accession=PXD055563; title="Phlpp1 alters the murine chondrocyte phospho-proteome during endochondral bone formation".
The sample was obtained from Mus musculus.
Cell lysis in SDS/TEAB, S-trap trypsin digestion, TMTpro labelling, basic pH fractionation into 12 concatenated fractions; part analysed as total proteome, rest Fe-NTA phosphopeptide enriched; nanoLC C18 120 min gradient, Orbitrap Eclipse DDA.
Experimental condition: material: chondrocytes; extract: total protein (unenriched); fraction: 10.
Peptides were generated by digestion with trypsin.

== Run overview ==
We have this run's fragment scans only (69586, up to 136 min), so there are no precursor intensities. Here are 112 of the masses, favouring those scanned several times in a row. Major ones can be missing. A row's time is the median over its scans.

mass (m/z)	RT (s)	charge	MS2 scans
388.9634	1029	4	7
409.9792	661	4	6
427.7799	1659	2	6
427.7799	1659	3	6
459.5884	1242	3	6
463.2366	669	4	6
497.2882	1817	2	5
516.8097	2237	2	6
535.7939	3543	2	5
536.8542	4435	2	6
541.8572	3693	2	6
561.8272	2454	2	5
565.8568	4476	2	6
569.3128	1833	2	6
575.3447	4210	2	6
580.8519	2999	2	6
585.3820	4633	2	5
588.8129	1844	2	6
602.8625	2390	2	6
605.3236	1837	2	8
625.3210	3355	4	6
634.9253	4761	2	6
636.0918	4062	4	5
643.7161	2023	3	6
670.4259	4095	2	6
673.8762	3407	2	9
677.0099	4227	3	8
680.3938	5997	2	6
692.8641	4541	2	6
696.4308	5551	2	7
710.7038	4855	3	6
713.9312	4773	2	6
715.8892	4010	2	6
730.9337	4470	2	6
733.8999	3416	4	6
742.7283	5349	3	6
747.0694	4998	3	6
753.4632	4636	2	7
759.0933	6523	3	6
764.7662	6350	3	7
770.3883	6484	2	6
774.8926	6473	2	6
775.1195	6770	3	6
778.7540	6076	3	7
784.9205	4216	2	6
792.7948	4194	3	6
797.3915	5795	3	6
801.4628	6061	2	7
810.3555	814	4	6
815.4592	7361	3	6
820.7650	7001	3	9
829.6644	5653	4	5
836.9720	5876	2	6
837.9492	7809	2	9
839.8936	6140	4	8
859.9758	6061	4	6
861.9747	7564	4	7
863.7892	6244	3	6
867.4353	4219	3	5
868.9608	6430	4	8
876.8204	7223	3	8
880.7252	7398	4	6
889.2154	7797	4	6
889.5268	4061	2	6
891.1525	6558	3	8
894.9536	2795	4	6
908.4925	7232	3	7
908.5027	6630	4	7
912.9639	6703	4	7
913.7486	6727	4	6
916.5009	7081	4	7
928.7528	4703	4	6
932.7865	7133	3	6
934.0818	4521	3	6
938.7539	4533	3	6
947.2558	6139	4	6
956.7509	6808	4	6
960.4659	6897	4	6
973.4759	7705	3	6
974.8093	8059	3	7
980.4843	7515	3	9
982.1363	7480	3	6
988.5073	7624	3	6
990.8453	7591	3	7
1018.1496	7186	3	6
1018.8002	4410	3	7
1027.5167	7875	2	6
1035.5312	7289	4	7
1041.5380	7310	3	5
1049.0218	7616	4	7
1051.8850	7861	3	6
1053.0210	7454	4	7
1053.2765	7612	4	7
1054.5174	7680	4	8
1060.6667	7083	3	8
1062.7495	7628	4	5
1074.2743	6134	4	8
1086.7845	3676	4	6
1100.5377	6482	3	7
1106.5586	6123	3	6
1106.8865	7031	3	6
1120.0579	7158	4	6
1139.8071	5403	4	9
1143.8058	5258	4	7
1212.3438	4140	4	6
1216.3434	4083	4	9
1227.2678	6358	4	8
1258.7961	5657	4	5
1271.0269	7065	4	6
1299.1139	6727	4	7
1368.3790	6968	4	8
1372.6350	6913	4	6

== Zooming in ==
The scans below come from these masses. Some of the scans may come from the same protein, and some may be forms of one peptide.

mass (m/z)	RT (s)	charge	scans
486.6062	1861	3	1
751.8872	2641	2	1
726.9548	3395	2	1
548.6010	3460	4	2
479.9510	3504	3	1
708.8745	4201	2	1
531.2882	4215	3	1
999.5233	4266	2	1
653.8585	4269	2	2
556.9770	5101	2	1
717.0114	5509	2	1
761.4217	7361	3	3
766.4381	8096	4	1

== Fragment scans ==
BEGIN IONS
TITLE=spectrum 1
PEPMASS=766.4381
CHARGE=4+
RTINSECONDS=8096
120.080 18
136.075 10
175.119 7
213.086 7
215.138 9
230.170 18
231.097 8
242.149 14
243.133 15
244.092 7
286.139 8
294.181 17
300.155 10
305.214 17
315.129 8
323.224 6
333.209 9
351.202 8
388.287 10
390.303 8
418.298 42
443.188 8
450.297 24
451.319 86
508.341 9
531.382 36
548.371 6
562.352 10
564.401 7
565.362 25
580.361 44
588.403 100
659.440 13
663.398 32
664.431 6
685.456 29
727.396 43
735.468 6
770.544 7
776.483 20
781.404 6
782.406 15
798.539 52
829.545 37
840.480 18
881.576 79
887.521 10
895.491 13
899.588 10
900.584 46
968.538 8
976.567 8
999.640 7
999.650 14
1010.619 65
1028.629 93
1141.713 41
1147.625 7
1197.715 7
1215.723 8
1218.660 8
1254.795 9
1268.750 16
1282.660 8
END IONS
Labelled peaks:
- y1 +K(tmtpro), 451.319
- y2 +E, 580.361
- y3 +M(ox), 727.396
- y4 +L, 840.480
- y5 +Q, 968.538
- y8 +ADQ, 1282.660
- b1 +(tmtpro)-I, 418.298
- b2 +L, 531.382
- b3 +G, 588.403
- b4 +P, 685.456
- b5 +L, 798.539
- b6 +T, 899.588
- b7 +E, 1028.629
- b8 +I, 1141.713
- b9 +L, 1254.795
- y2-H2O, 562.352
- y3-CH4SO, 663.398
- y4-CH4SO, 776.483
- y7-CH4SO, 1147.625
- y8-CH4SO, 1218.660
- b6-H2O, 881.576
- b7-H2O, 1010.619
- a1, 390.303
- a5, 770.544
- internal-TE-H2O, 213.086
- internal-LT, 215.138
- internal-TE, 231.097
- internal-LQ, 242.149
- internal-EI, 243.133
- internal-DQ, 244.092
- internal-EGV, 286.139
- internal-LEG, 300.155
- internal-QAD, 315.129
- internal-QADQ, 443.188
- whole tag, 305.214
Best candidate: (tmtpro)-ILGPLTEILEGVLQADQQLM(ox)EK(tmtpro)
Assignment confidence: confident, 99%
Protein: Nucleoporin NUP188 (Nup188, Q6ZQH8)

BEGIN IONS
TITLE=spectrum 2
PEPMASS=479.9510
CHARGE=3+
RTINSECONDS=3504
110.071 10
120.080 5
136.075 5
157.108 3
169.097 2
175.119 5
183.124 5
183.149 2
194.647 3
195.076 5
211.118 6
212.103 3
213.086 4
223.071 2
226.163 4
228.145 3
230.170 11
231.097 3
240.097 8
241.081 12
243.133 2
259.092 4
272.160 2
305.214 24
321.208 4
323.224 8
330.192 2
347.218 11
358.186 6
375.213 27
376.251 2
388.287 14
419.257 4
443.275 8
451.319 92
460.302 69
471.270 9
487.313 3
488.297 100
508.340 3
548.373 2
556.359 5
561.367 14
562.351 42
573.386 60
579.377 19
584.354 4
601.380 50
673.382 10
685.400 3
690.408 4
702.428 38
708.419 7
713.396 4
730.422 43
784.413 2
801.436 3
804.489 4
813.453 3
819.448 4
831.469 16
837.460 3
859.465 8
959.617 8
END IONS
Labelled peaks:
- y1 +K(tmtpro), 451.319
- y1++, 226.163
- y2 +Q, 579.377
- y3 +E, 708.419
- y4 +E, 837.460
- b2 +RA, 228.145
- b3 +F, 375.213
- b4 +L, 488.297
- b5 +I, 601.380
- b6 +E, 730.422
- b7 +E, 859.465
- y2-H2O, 561.367
- y2-NH3, 562.351
- y3-H2O, 690.408
- y4-H2O, 819.448
- b2-NH3, 211.118
- b3-NH3, 358.186
- b4-NH3, 471.270
- b5-NH3, 584.354
- b6-NH3, 713.396
- a3, 347.218
- a4, 460.302
- a5, 573.386
- a6, 702.428
- a7, 831.469
- internal-EE-CO, 231.097
- internal-EE-H2O, 241.081
- internal-IE, 243.133
- internal-EE, 259.092
- imm F, 120.080
- whole tag, 305.214
Best candidate: RAFLIEEQK(tmtpro)
Assignment confidence: confident, 99%
Protein: Large ribosomal subunit protein eL34 (Rpl34, Q9D1R9)

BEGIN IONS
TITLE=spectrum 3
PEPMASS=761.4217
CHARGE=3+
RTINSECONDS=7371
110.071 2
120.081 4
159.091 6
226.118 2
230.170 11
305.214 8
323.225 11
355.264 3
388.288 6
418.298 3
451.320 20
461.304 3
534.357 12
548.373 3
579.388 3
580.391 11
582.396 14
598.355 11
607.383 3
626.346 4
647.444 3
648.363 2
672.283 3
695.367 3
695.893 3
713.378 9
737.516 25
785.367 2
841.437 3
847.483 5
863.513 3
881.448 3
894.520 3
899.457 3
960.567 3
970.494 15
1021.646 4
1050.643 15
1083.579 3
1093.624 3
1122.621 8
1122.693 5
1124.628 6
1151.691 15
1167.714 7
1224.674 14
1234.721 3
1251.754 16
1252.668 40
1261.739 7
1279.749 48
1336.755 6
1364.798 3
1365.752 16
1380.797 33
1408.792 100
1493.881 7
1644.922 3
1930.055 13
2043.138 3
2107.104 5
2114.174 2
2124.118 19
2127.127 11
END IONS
Labelled peaks: no ion series assigned
Best candidate: unknown

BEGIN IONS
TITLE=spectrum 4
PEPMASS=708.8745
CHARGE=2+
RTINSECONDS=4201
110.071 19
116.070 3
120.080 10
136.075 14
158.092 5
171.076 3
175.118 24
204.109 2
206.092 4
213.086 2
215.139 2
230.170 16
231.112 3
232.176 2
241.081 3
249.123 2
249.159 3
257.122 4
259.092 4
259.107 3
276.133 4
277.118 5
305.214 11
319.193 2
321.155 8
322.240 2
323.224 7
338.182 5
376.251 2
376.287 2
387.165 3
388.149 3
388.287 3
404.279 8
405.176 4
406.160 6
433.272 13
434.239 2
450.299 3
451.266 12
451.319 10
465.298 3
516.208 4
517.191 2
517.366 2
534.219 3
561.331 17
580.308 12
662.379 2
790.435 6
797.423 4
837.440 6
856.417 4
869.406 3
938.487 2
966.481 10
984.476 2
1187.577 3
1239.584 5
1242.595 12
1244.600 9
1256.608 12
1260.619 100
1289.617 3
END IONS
Labelled peaks:
- y1 +R, 175.118
- y2 +Y, 338.182
- y3 +L, 451.266
- y4 +E, 580.308
- y6 +FE, 856.417
- y7 +Q, 984.476
- b1 +(tmtpro)-Q, 433.272
- b2 +Q, 561.331
- b4 +FE, 837.440
- b5 +E, 966.481
- y1-NH3, 158.092
- y2-NH3, 321.155
- y3-NH3, 434.239
- a5, 938.487
- internal-QFE-H2O, 387.165
- internal-FEE-H2O, 388.149
- internal-QFE, 405.176
- internal-FEE, 406.160
- internal-QFEE, 534.219
- imm F, 120.080
- imm Y, 136.075
- whole tag, 305.214
Best candidate: (tmtpro)-QQFEELYR
Assignment confidence: confident, 99%
Protein: Nucleoporin NUP188 (Nup188, Q6ZQH8)

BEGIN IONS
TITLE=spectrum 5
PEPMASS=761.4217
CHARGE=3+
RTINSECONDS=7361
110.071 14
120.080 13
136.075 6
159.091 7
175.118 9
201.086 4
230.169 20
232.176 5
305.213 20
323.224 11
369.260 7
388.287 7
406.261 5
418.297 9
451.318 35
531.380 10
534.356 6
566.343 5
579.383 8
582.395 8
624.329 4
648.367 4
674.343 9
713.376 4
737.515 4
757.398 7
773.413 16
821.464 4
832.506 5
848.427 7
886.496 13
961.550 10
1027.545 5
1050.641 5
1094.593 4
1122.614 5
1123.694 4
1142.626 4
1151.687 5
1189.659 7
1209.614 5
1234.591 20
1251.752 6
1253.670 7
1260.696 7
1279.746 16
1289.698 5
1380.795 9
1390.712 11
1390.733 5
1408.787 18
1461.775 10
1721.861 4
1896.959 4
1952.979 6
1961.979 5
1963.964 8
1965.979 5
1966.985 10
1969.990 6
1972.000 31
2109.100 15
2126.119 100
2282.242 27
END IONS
Labelled peaks:
- y1 +K(tmtpro), 451.318
- y2 +Q, 579.383
- y7, 1142.626
- y8 +F, 1289.698
- y9 +T, 1390.733
- y10 +A, 1461.775
- b1 +(tmtpro)-T, 406.261
- b5, 821.464
- b10, 1390.712
- b8-H2O, 1122.614
- precursor, 2282.242
- imm F, 120.080
- whole tag, 305.213
Best candidate: (tmtpro)-TSQTVATFLDELAQK(tmtpro) with a sodium ion in place of a proton (+21.982 Da) (unlocalised)
Assignment confidence: fairly confident, 90%
Protein: Thimet oligopeptidase (Thop1, Q8C1A5)

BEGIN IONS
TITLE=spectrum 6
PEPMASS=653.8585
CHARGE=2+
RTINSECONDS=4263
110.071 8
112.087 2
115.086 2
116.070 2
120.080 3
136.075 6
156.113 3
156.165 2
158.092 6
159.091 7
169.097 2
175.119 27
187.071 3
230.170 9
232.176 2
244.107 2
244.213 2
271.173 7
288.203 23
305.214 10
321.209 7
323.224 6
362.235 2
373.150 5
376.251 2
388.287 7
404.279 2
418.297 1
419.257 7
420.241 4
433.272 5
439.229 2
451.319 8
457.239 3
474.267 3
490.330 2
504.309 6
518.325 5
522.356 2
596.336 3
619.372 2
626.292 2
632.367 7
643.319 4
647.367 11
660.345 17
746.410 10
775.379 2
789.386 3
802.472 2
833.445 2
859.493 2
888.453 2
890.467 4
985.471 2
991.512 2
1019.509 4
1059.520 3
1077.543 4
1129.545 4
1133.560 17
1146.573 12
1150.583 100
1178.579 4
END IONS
Labelled peaks:
- y1 +R, 175.119
- y2 +I, 288.203
- y4 +GE, 474.267
- y5 +W, 660.345
- y6 +E, 789.386
- y7 +V, 888.453
- b1 +(tmtpro)-N, 419.257
- b2 +V, 518.325
- b3 +E, 647.367
- b4 +W, 833.445
- b5 +G, 890.467
- b6 +E, 1019.509
- y1-NH3, 158.092
- y2-NH3, 271.173
- y4-NH3, 457.239
- y5-NH3, 643.319
- a2, 490.330
- a3, 619.372
- a6, 991.512
- internal-EWG, 373.150
- imm R-NH3, 112.087
- imm W, 159.091
- whole tag, 305.214
Best candidate: (tmtpro)-NVEWGEIR
Assignment confidence: confident, 99%
Protein: N-acetylgalactosaminyltransferase 7 (Galnt7, Q80VA0)

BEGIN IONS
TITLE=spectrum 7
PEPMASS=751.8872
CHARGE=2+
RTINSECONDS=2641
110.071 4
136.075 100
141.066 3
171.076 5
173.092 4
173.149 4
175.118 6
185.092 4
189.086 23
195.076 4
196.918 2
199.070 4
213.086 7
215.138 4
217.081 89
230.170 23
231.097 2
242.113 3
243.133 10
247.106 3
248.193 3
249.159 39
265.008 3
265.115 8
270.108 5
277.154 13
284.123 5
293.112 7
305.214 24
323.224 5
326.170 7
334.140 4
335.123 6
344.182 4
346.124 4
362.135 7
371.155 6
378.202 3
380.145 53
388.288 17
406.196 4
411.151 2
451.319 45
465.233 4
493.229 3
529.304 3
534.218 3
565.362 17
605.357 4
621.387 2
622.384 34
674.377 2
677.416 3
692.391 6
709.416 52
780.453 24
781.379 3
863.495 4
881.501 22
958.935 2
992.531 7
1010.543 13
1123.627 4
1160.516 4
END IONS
Labelled peaks:
- y1 +K(tmtpro), 451.319
- y2 +N, 565.362
- y3 +G, 622.384
- y4 +S, 709.416
- y5 +A, 780.453
- y6 +T, 881.501
- y7 +E, 1010.543
- y8 +I, 1123.627
- b2 +SE, 217.081
- b3 +Y, 380.145
- b4 +I, 493.229
- y3-NH3, 605.357
- y4-NH3, 692.391
- y6-H2O, 863.495
- y7-H2O, 992.531
- b2-H2O, 199.070
- b3-H2O, 362.135
- a2, 189.086
- a4, 465.233
- internal-TA, 173.092
- internal-ET-H2O, 213.086
- internal-IE-CO, 215.138
- internal-ET, 231.097
- internal-IE, 243.133
- internal-YI-CO, 249.159
- internal-YI, 277.154
- internal-EY, 293.112
- internal-IET-H2O, 326.170
- internal-IET, 344.182
- internal-EYI, 406.196
- imm Y, 136.075
- whole tag, 305.214
Best candidate: SEYIETASGNK(tmtpro)
Assignment confidence: confident, 99%
Protein: Dynactin subunit 5 (Dctn5, Q9QZB9)

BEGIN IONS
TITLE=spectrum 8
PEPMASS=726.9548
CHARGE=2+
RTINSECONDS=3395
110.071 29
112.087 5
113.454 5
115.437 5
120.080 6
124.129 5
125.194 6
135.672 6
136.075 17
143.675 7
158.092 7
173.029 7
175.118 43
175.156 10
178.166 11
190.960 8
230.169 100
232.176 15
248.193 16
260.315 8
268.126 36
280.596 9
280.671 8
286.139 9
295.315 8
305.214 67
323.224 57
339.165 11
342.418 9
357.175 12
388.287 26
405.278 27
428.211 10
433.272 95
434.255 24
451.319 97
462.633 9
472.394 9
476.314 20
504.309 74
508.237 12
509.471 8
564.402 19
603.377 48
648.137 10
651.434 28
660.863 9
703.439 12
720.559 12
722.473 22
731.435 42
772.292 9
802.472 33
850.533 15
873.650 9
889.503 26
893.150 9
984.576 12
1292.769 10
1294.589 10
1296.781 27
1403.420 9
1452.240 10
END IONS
Labelled peaks:
- y1 +K(tmtpro), 451.319
- y2 +I, 564.402
- y3 +S, 651.434
- y4 +A, 722.473
- y5 +Q, 850.533
- b1 +(tmtpro)-Q, 433.272
- b2 +A, 504.309
- b3 +V, 603.377
- b4 +Q, 731.435
- b5 +A, 802.472
- b6 +S, 889.503
- b7-H2O, 984.576
- a1, 405.278
- a2, 476.314
- a4, 703.439
- whole tag, 305.214
Best candidate: (tmtpro)-QAVQASIK(tmtpro)
Assignment confidence: confident, 99%
Protein: N-acetylgalactosaminyltransferase 7 (Galnt7, Q80VA0)

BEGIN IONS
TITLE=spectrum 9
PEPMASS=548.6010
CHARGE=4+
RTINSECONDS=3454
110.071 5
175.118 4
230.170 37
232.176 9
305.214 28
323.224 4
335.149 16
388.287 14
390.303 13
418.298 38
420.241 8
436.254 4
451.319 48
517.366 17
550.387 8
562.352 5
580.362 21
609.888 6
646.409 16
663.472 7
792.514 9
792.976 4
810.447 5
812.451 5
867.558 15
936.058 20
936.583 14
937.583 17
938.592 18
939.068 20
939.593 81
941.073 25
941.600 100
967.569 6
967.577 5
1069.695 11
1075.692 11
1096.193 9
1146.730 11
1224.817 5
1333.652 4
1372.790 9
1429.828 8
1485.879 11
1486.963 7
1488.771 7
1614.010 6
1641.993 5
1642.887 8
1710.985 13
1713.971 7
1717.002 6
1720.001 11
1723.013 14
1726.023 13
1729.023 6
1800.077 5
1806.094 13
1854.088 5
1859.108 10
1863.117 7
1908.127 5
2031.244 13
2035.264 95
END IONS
Labelled peaks:
- y1 +K(tmtpro), 451.319
- y2 +V, 550.387
- y3 +L, 663.472
- y4 +E, 792.514
- y5 +K(tmtpro), 1224.817
- b1 +(tmtpro)-D, 420.241
- b3 +K(tmtpro)D, 967.569
- b6 +K(tmtpro)EL, 1641.993
- a6, 1614.010
- precursor++, 1096.193
- whole tag, 305.214
Best candidate: (tmtpro)-DK(tmtpro)DK(tmtpro)ELVK(tmtpro)
Assignment confidence: confident, 99%
Protein: Ubiquitin-like domain-containing CTD phosphatase 1 (Ublcp1, Q8BGR9)

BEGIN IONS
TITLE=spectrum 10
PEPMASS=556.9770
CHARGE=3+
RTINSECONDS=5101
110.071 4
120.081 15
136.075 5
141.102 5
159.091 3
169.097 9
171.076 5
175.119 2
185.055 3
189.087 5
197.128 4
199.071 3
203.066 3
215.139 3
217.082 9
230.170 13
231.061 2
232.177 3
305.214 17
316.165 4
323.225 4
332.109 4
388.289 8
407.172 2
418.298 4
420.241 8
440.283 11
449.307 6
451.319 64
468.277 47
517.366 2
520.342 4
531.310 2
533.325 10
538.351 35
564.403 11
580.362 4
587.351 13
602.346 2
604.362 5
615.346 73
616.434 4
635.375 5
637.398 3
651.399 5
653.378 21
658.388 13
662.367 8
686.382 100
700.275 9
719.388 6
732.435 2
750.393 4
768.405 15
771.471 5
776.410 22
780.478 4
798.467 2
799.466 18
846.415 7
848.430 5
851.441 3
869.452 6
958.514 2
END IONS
Labelled peaks:
- y1 +K(tmtpro), 451.319
- y2 +S, 538.351
- y3 +D, 653.378
- y4 +D, 768.405
- y5 +T, 869.452
- b1 +(tmtpro)-Y, 468.277
- b2 +F, 615.346
- b3 +A, 686.382
- b4 +L, 799.466
- y2-H2O, 520.342
- y4-H2O, 750.393
- y5-H2O, 851.441
- a1, 440.283
- a2, 587.351
- a3, 658.388
- a4, 771.471
- internal-DS-H2O, 185.055
- internal-TD-CO, 189.087
- internal-LT-H2O, 197.128
- internal-TD-H2O, 199.071
- internal-DS, 203.066
- internal-LT, 215.139
- internal-TD, 217.082
- internal-DD, 231.061
- internal-TDD, 332.109
- imm F, 120.081
- imm Y, 136.075
- whole tag, 305.214
Best candidate: (tmtpro)-YFALTDDSK(tmtpro) as its M+1 isotope
Assignment confidence: confident, 99%
Protein: tRNA (guanine-N(7)-)-methyltransferase non-catalytic subunit WDR4 (Wdr4, Q9EP82)

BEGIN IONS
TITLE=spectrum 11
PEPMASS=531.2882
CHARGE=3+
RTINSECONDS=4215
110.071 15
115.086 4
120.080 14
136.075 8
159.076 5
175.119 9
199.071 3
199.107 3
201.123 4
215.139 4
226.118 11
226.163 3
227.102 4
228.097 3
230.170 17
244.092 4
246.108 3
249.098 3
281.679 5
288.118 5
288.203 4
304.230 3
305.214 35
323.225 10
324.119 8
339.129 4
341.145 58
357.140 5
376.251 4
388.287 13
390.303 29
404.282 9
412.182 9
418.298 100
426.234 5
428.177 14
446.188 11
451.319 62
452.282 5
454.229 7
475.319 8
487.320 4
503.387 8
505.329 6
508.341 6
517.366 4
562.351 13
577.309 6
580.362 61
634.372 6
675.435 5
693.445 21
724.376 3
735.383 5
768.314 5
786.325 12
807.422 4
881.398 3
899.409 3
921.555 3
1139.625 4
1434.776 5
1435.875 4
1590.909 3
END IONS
Labelled peaks:
- y1 +K(tmtpro), 451.319
- y1++, 226.163
- y2 +E, 580.362
- y3 +L, 693.445
- y5 +DL, 921.555
- b2 +TG, 159.076
- b3 +S, 246.108
- b5 +EA, 446.188
- b8 +PQD, 786.325
- b9 +L, 899.409
- y2-H2O, 562.351
- y2-H2O++, 281.679
- y3-H2O, 675.435
- b3-H2O, 228.097
- b4-H2O, 357.140
- b5-H2O, 428.177
- b8-H2O, 768.314
- b9-H2O, 881.398
- internal-SEA, 288.118
- internal-PQD, 341.145
- internal-APQD, 412.182
- internal-PQDL, 454.229
- whole tag, 305.214
Best candidate: TGSEAPQDLLEK(tmtpro)
Assignment confidence: confident, 99%
Protein: Thimet oligopeptidase (Thop1, Q8C1A5)

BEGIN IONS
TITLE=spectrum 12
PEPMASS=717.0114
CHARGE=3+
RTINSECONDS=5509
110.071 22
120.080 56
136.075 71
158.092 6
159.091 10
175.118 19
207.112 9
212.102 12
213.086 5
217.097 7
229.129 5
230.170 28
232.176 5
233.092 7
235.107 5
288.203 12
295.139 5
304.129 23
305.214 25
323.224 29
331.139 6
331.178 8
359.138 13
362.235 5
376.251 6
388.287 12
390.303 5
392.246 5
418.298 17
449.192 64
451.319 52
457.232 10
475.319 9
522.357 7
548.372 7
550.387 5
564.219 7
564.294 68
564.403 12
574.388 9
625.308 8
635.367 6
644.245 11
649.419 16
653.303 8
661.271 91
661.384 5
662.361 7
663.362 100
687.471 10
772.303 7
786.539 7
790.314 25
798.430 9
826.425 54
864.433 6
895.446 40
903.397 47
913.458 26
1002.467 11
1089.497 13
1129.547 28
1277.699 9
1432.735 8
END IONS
Labelled peaks:
- y1 +R, 175.118
- y4 +GC(cam)G, 449.192
- y5 +D, 564.219
- y6 +P, 661.271
- y6++, 331.139
- y7 +E, 790.314
- y8 +L, 903.397
- y9 +V, 1002.467
- y10 +S, 1089.497
- b1 +(tmtpro)-S, 392.246
- b3 +GD, 564.294
- b4 +V, 663.362
- b5 +Y, 826.425
- b6 +S, 913.458
- y1-NH3, 158.092
- y6-NH3, 644.245
- y7-H2O, 772.303
- y12-H2O++, 653.303
- b6-H2O, 895.446
- b8-H2O, 1129.547
- a4, 635.367
- a5, 798.430
- internal-SF-CO, 207.112
- internal-PD, 213.086
- internal-SF-H2O, 217.097
- internal-SF, 235.107
- imm F, 120.080
- imm Y, 136.075
- whole tag, 305.214
Best candidate: (tmtpro)-SGDVYSFSVLEPDGC(cam)GR
Assignment confidence: confident, 99%
Protein: tRNA (guanine-N(7)-)-methyltransferase non-catalytic subunit WDR4 (Wdr4, Q9EP82)
Probable second peptide in the scan: (tmtpro)-GLVLVPTK(tmtpro), 2+, precursor 717.98. Ions: y1 451.319, b2 475.319, b3 574.388, y3 649.419, b4 687.471, b5 786.539

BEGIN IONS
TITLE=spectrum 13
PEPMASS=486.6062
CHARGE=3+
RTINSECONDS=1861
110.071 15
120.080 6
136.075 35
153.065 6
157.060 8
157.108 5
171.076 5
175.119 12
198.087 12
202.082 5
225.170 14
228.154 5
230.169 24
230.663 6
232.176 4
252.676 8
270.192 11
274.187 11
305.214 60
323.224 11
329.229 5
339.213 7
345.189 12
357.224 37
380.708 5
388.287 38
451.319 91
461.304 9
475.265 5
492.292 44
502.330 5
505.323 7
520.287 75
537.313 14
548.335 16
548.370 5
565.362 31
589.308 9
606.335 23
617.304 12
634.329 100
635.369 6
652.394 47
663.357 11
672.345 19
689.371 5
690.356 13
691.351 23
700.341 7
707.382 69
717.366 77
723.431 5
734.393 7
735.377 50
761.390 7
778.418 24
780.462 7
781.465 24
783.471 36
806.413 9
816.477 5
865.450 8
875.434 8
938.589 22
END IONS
Labelled peaks:
- y1 +K(tmtpro), 451.319
- y2 +N, 565.362
- y3 +S, 652.394
- y4 +A, 723.431
- b2 +RL, 270.192
- b3 +S, 357.224
- b4 +Y, 520.287
- b5 +N, 634.329
- b6 +T, 735.377
- b7 +A, 806.413
- y2-NH3, 548.335
- y3-NH3, 635.369
- b3-H2O, 339.213
- b5-NH3, 617.304
- b6-H2O, 717.366
- b8-H2O, 875.434
- a3, 329.229
- a4, 492.292
- a5, 606.335
- a6, 707.382
- a7, 778.418
- internal-SN, 202.082
- imm Y, 136.075
- whole tag, 305.214
Best candidate: RLSYNTASNK(tmtpro)
Assignment confidence: confident, 99%
Protein: Large ribosomal subunit protein eL34 (Rpl34, Q9D1R9)

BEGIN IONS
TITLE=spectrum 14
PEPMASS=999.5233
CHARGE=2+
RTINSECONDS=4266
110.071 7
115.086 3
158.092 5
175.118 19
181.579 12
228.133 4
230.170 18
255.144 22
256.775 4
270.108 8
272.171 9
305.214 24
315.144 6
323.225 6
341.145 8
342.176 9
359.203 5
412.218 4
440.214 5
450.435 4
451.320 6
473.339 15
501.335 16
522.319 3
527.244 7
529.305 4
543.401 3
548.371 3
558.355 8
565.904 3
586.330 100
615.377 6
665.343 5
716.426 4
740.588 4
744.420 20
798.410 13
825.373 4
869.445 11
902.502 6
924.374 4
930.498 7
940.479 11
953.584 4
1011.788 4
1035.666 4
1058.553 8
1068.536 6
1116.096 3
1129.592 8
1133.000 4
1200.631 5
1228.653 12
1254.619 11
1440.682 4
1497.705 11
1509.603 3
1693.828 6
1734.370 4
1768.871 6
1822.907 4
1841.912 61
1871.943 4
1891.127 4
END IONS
Labelled peaks:
- y1 +R, 175.118
- y2 +P, 272.171
- y3 +S, 359.203
- y5 +AV, 529.305
- y6 +G, 586.330
- y8 +PD, 798.410
- y9 +A, 869.445
- y10 +A, 940.479
- y11 +Q, 1068.536
- y12 +W, 1254.619
- y14 +GE, 1440.682
- y15 +G, 1497.705
- b2 +(tmtpro)-PV, 501.335
- b3 +G, 558.355
- b4 +G, 615.377
- b5 +E, 744.420
- b6 +W, 930.498
- b7 +Q, 1058.553
- b8 +A, 1129.592
- b9 +A, 1200.631
- y1-NH3, 158.092
- y2-NH3, 255.144
- y3-NH3, 342.176
- a2, 473.339
- a5, 716.426
- a6, 902.502
- internal-GAV, 228.133
- internal-PDG, 270.108
- internal-WQ, 315.144
- internal-APDG, 341.145
- internal-PDGAV, 440.214
- internal-PDGAVS, 527.244
- whole tag, 305.214
Best candidate: (tmtpro)-PVGGEWQAAPDGAVSPR
Assignment confidence: confident, 99%
Protein: tRNA (guanine-N(7)-)-methyltransferase non-catalytic subunit WDR4 (Wdr4, Q9EP82)

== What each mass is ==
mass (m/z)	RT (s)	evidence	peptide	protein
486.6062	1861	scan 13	RLSYNTASNK(tmtpro)	Rpl34
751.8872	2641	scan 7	SEYIETASGNK(tmtpro)	Dctn5
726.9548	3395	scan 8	(tmtpro)-QAVQASIK(tmtpro)	Galnt7
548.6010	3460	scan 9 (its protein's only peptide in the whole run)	(tmtpro)-DK(tmtpro)DK(tmtpro)ELVK(tmtpro)	Ublcp1 (rests on one peptide)
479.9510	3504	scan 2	RAFLIEEQK(tmtpro)	Rpl34
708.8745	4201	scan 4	(tmtpro)-QQFEELYR	Nup188
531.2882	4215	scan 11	TGSEAPQDLLEK(tmtpro)	Thop1
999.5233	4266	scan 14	(tmtpro)-PVGGEWQAAPDGAVSPR	Wdr4
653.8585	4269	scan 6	(tmtpro)-NVEWGEIR	Galnt7
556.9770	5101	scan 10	(tmtpro)-YFALTDDSK(tmtpro) as its M+1 isotope	Wdr4
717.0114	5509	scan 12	(tmtpro)-SGDVYSFSVLEPDGC(cam)GR	Wdr4
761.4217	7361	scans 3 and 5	(tmtpro)-TSQTVATFLDELAQK(tmtpro) with a sodium ion in place of a proton (+21.982 Da) (unlocalised)	Thop1
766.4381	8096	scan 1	(tmtpro)-ILGPLTEILEGVLQADQQLM(ox)EK(tmtpro)	Nup188

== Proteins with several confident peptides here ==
- Scans 1 and 4: 2 peptides of Nucleoporin NUP188 (Nup188, Q6ZQH8). These scans cover residues 175-182 and 1180-1201 of its 1759 residues.
- Scans 2 and 13: 2 peptides of Large ribosomal subunit protein eL34 (Rpl34, Q9D1R9). These scans cover residues 10-19 and 93-101 of its 117 residues.
- Scans 5 and 11: 2 peptides of Thimet oligopeptidase (Thop1, Q8C1A5). These scans cover residues 287-301 and 527-538 of its 687 residues.
- Scans 6 and 8: 2 peptides of N-acetylgalactosaminyltransferase 7 (Galnt7, Q80VA0). These scans cover residues 164-171 and 531-538 of its 657 residues.
- Scans 10, 12 and 14: 3 peptides of tRNA (guanine-N(7)-)-methyltransferase non-catalytic subunit WDR4 (Wdr4, Q9EP82). These scans cover residues 77-85, 125-141 and 321-337 of its 413 residues.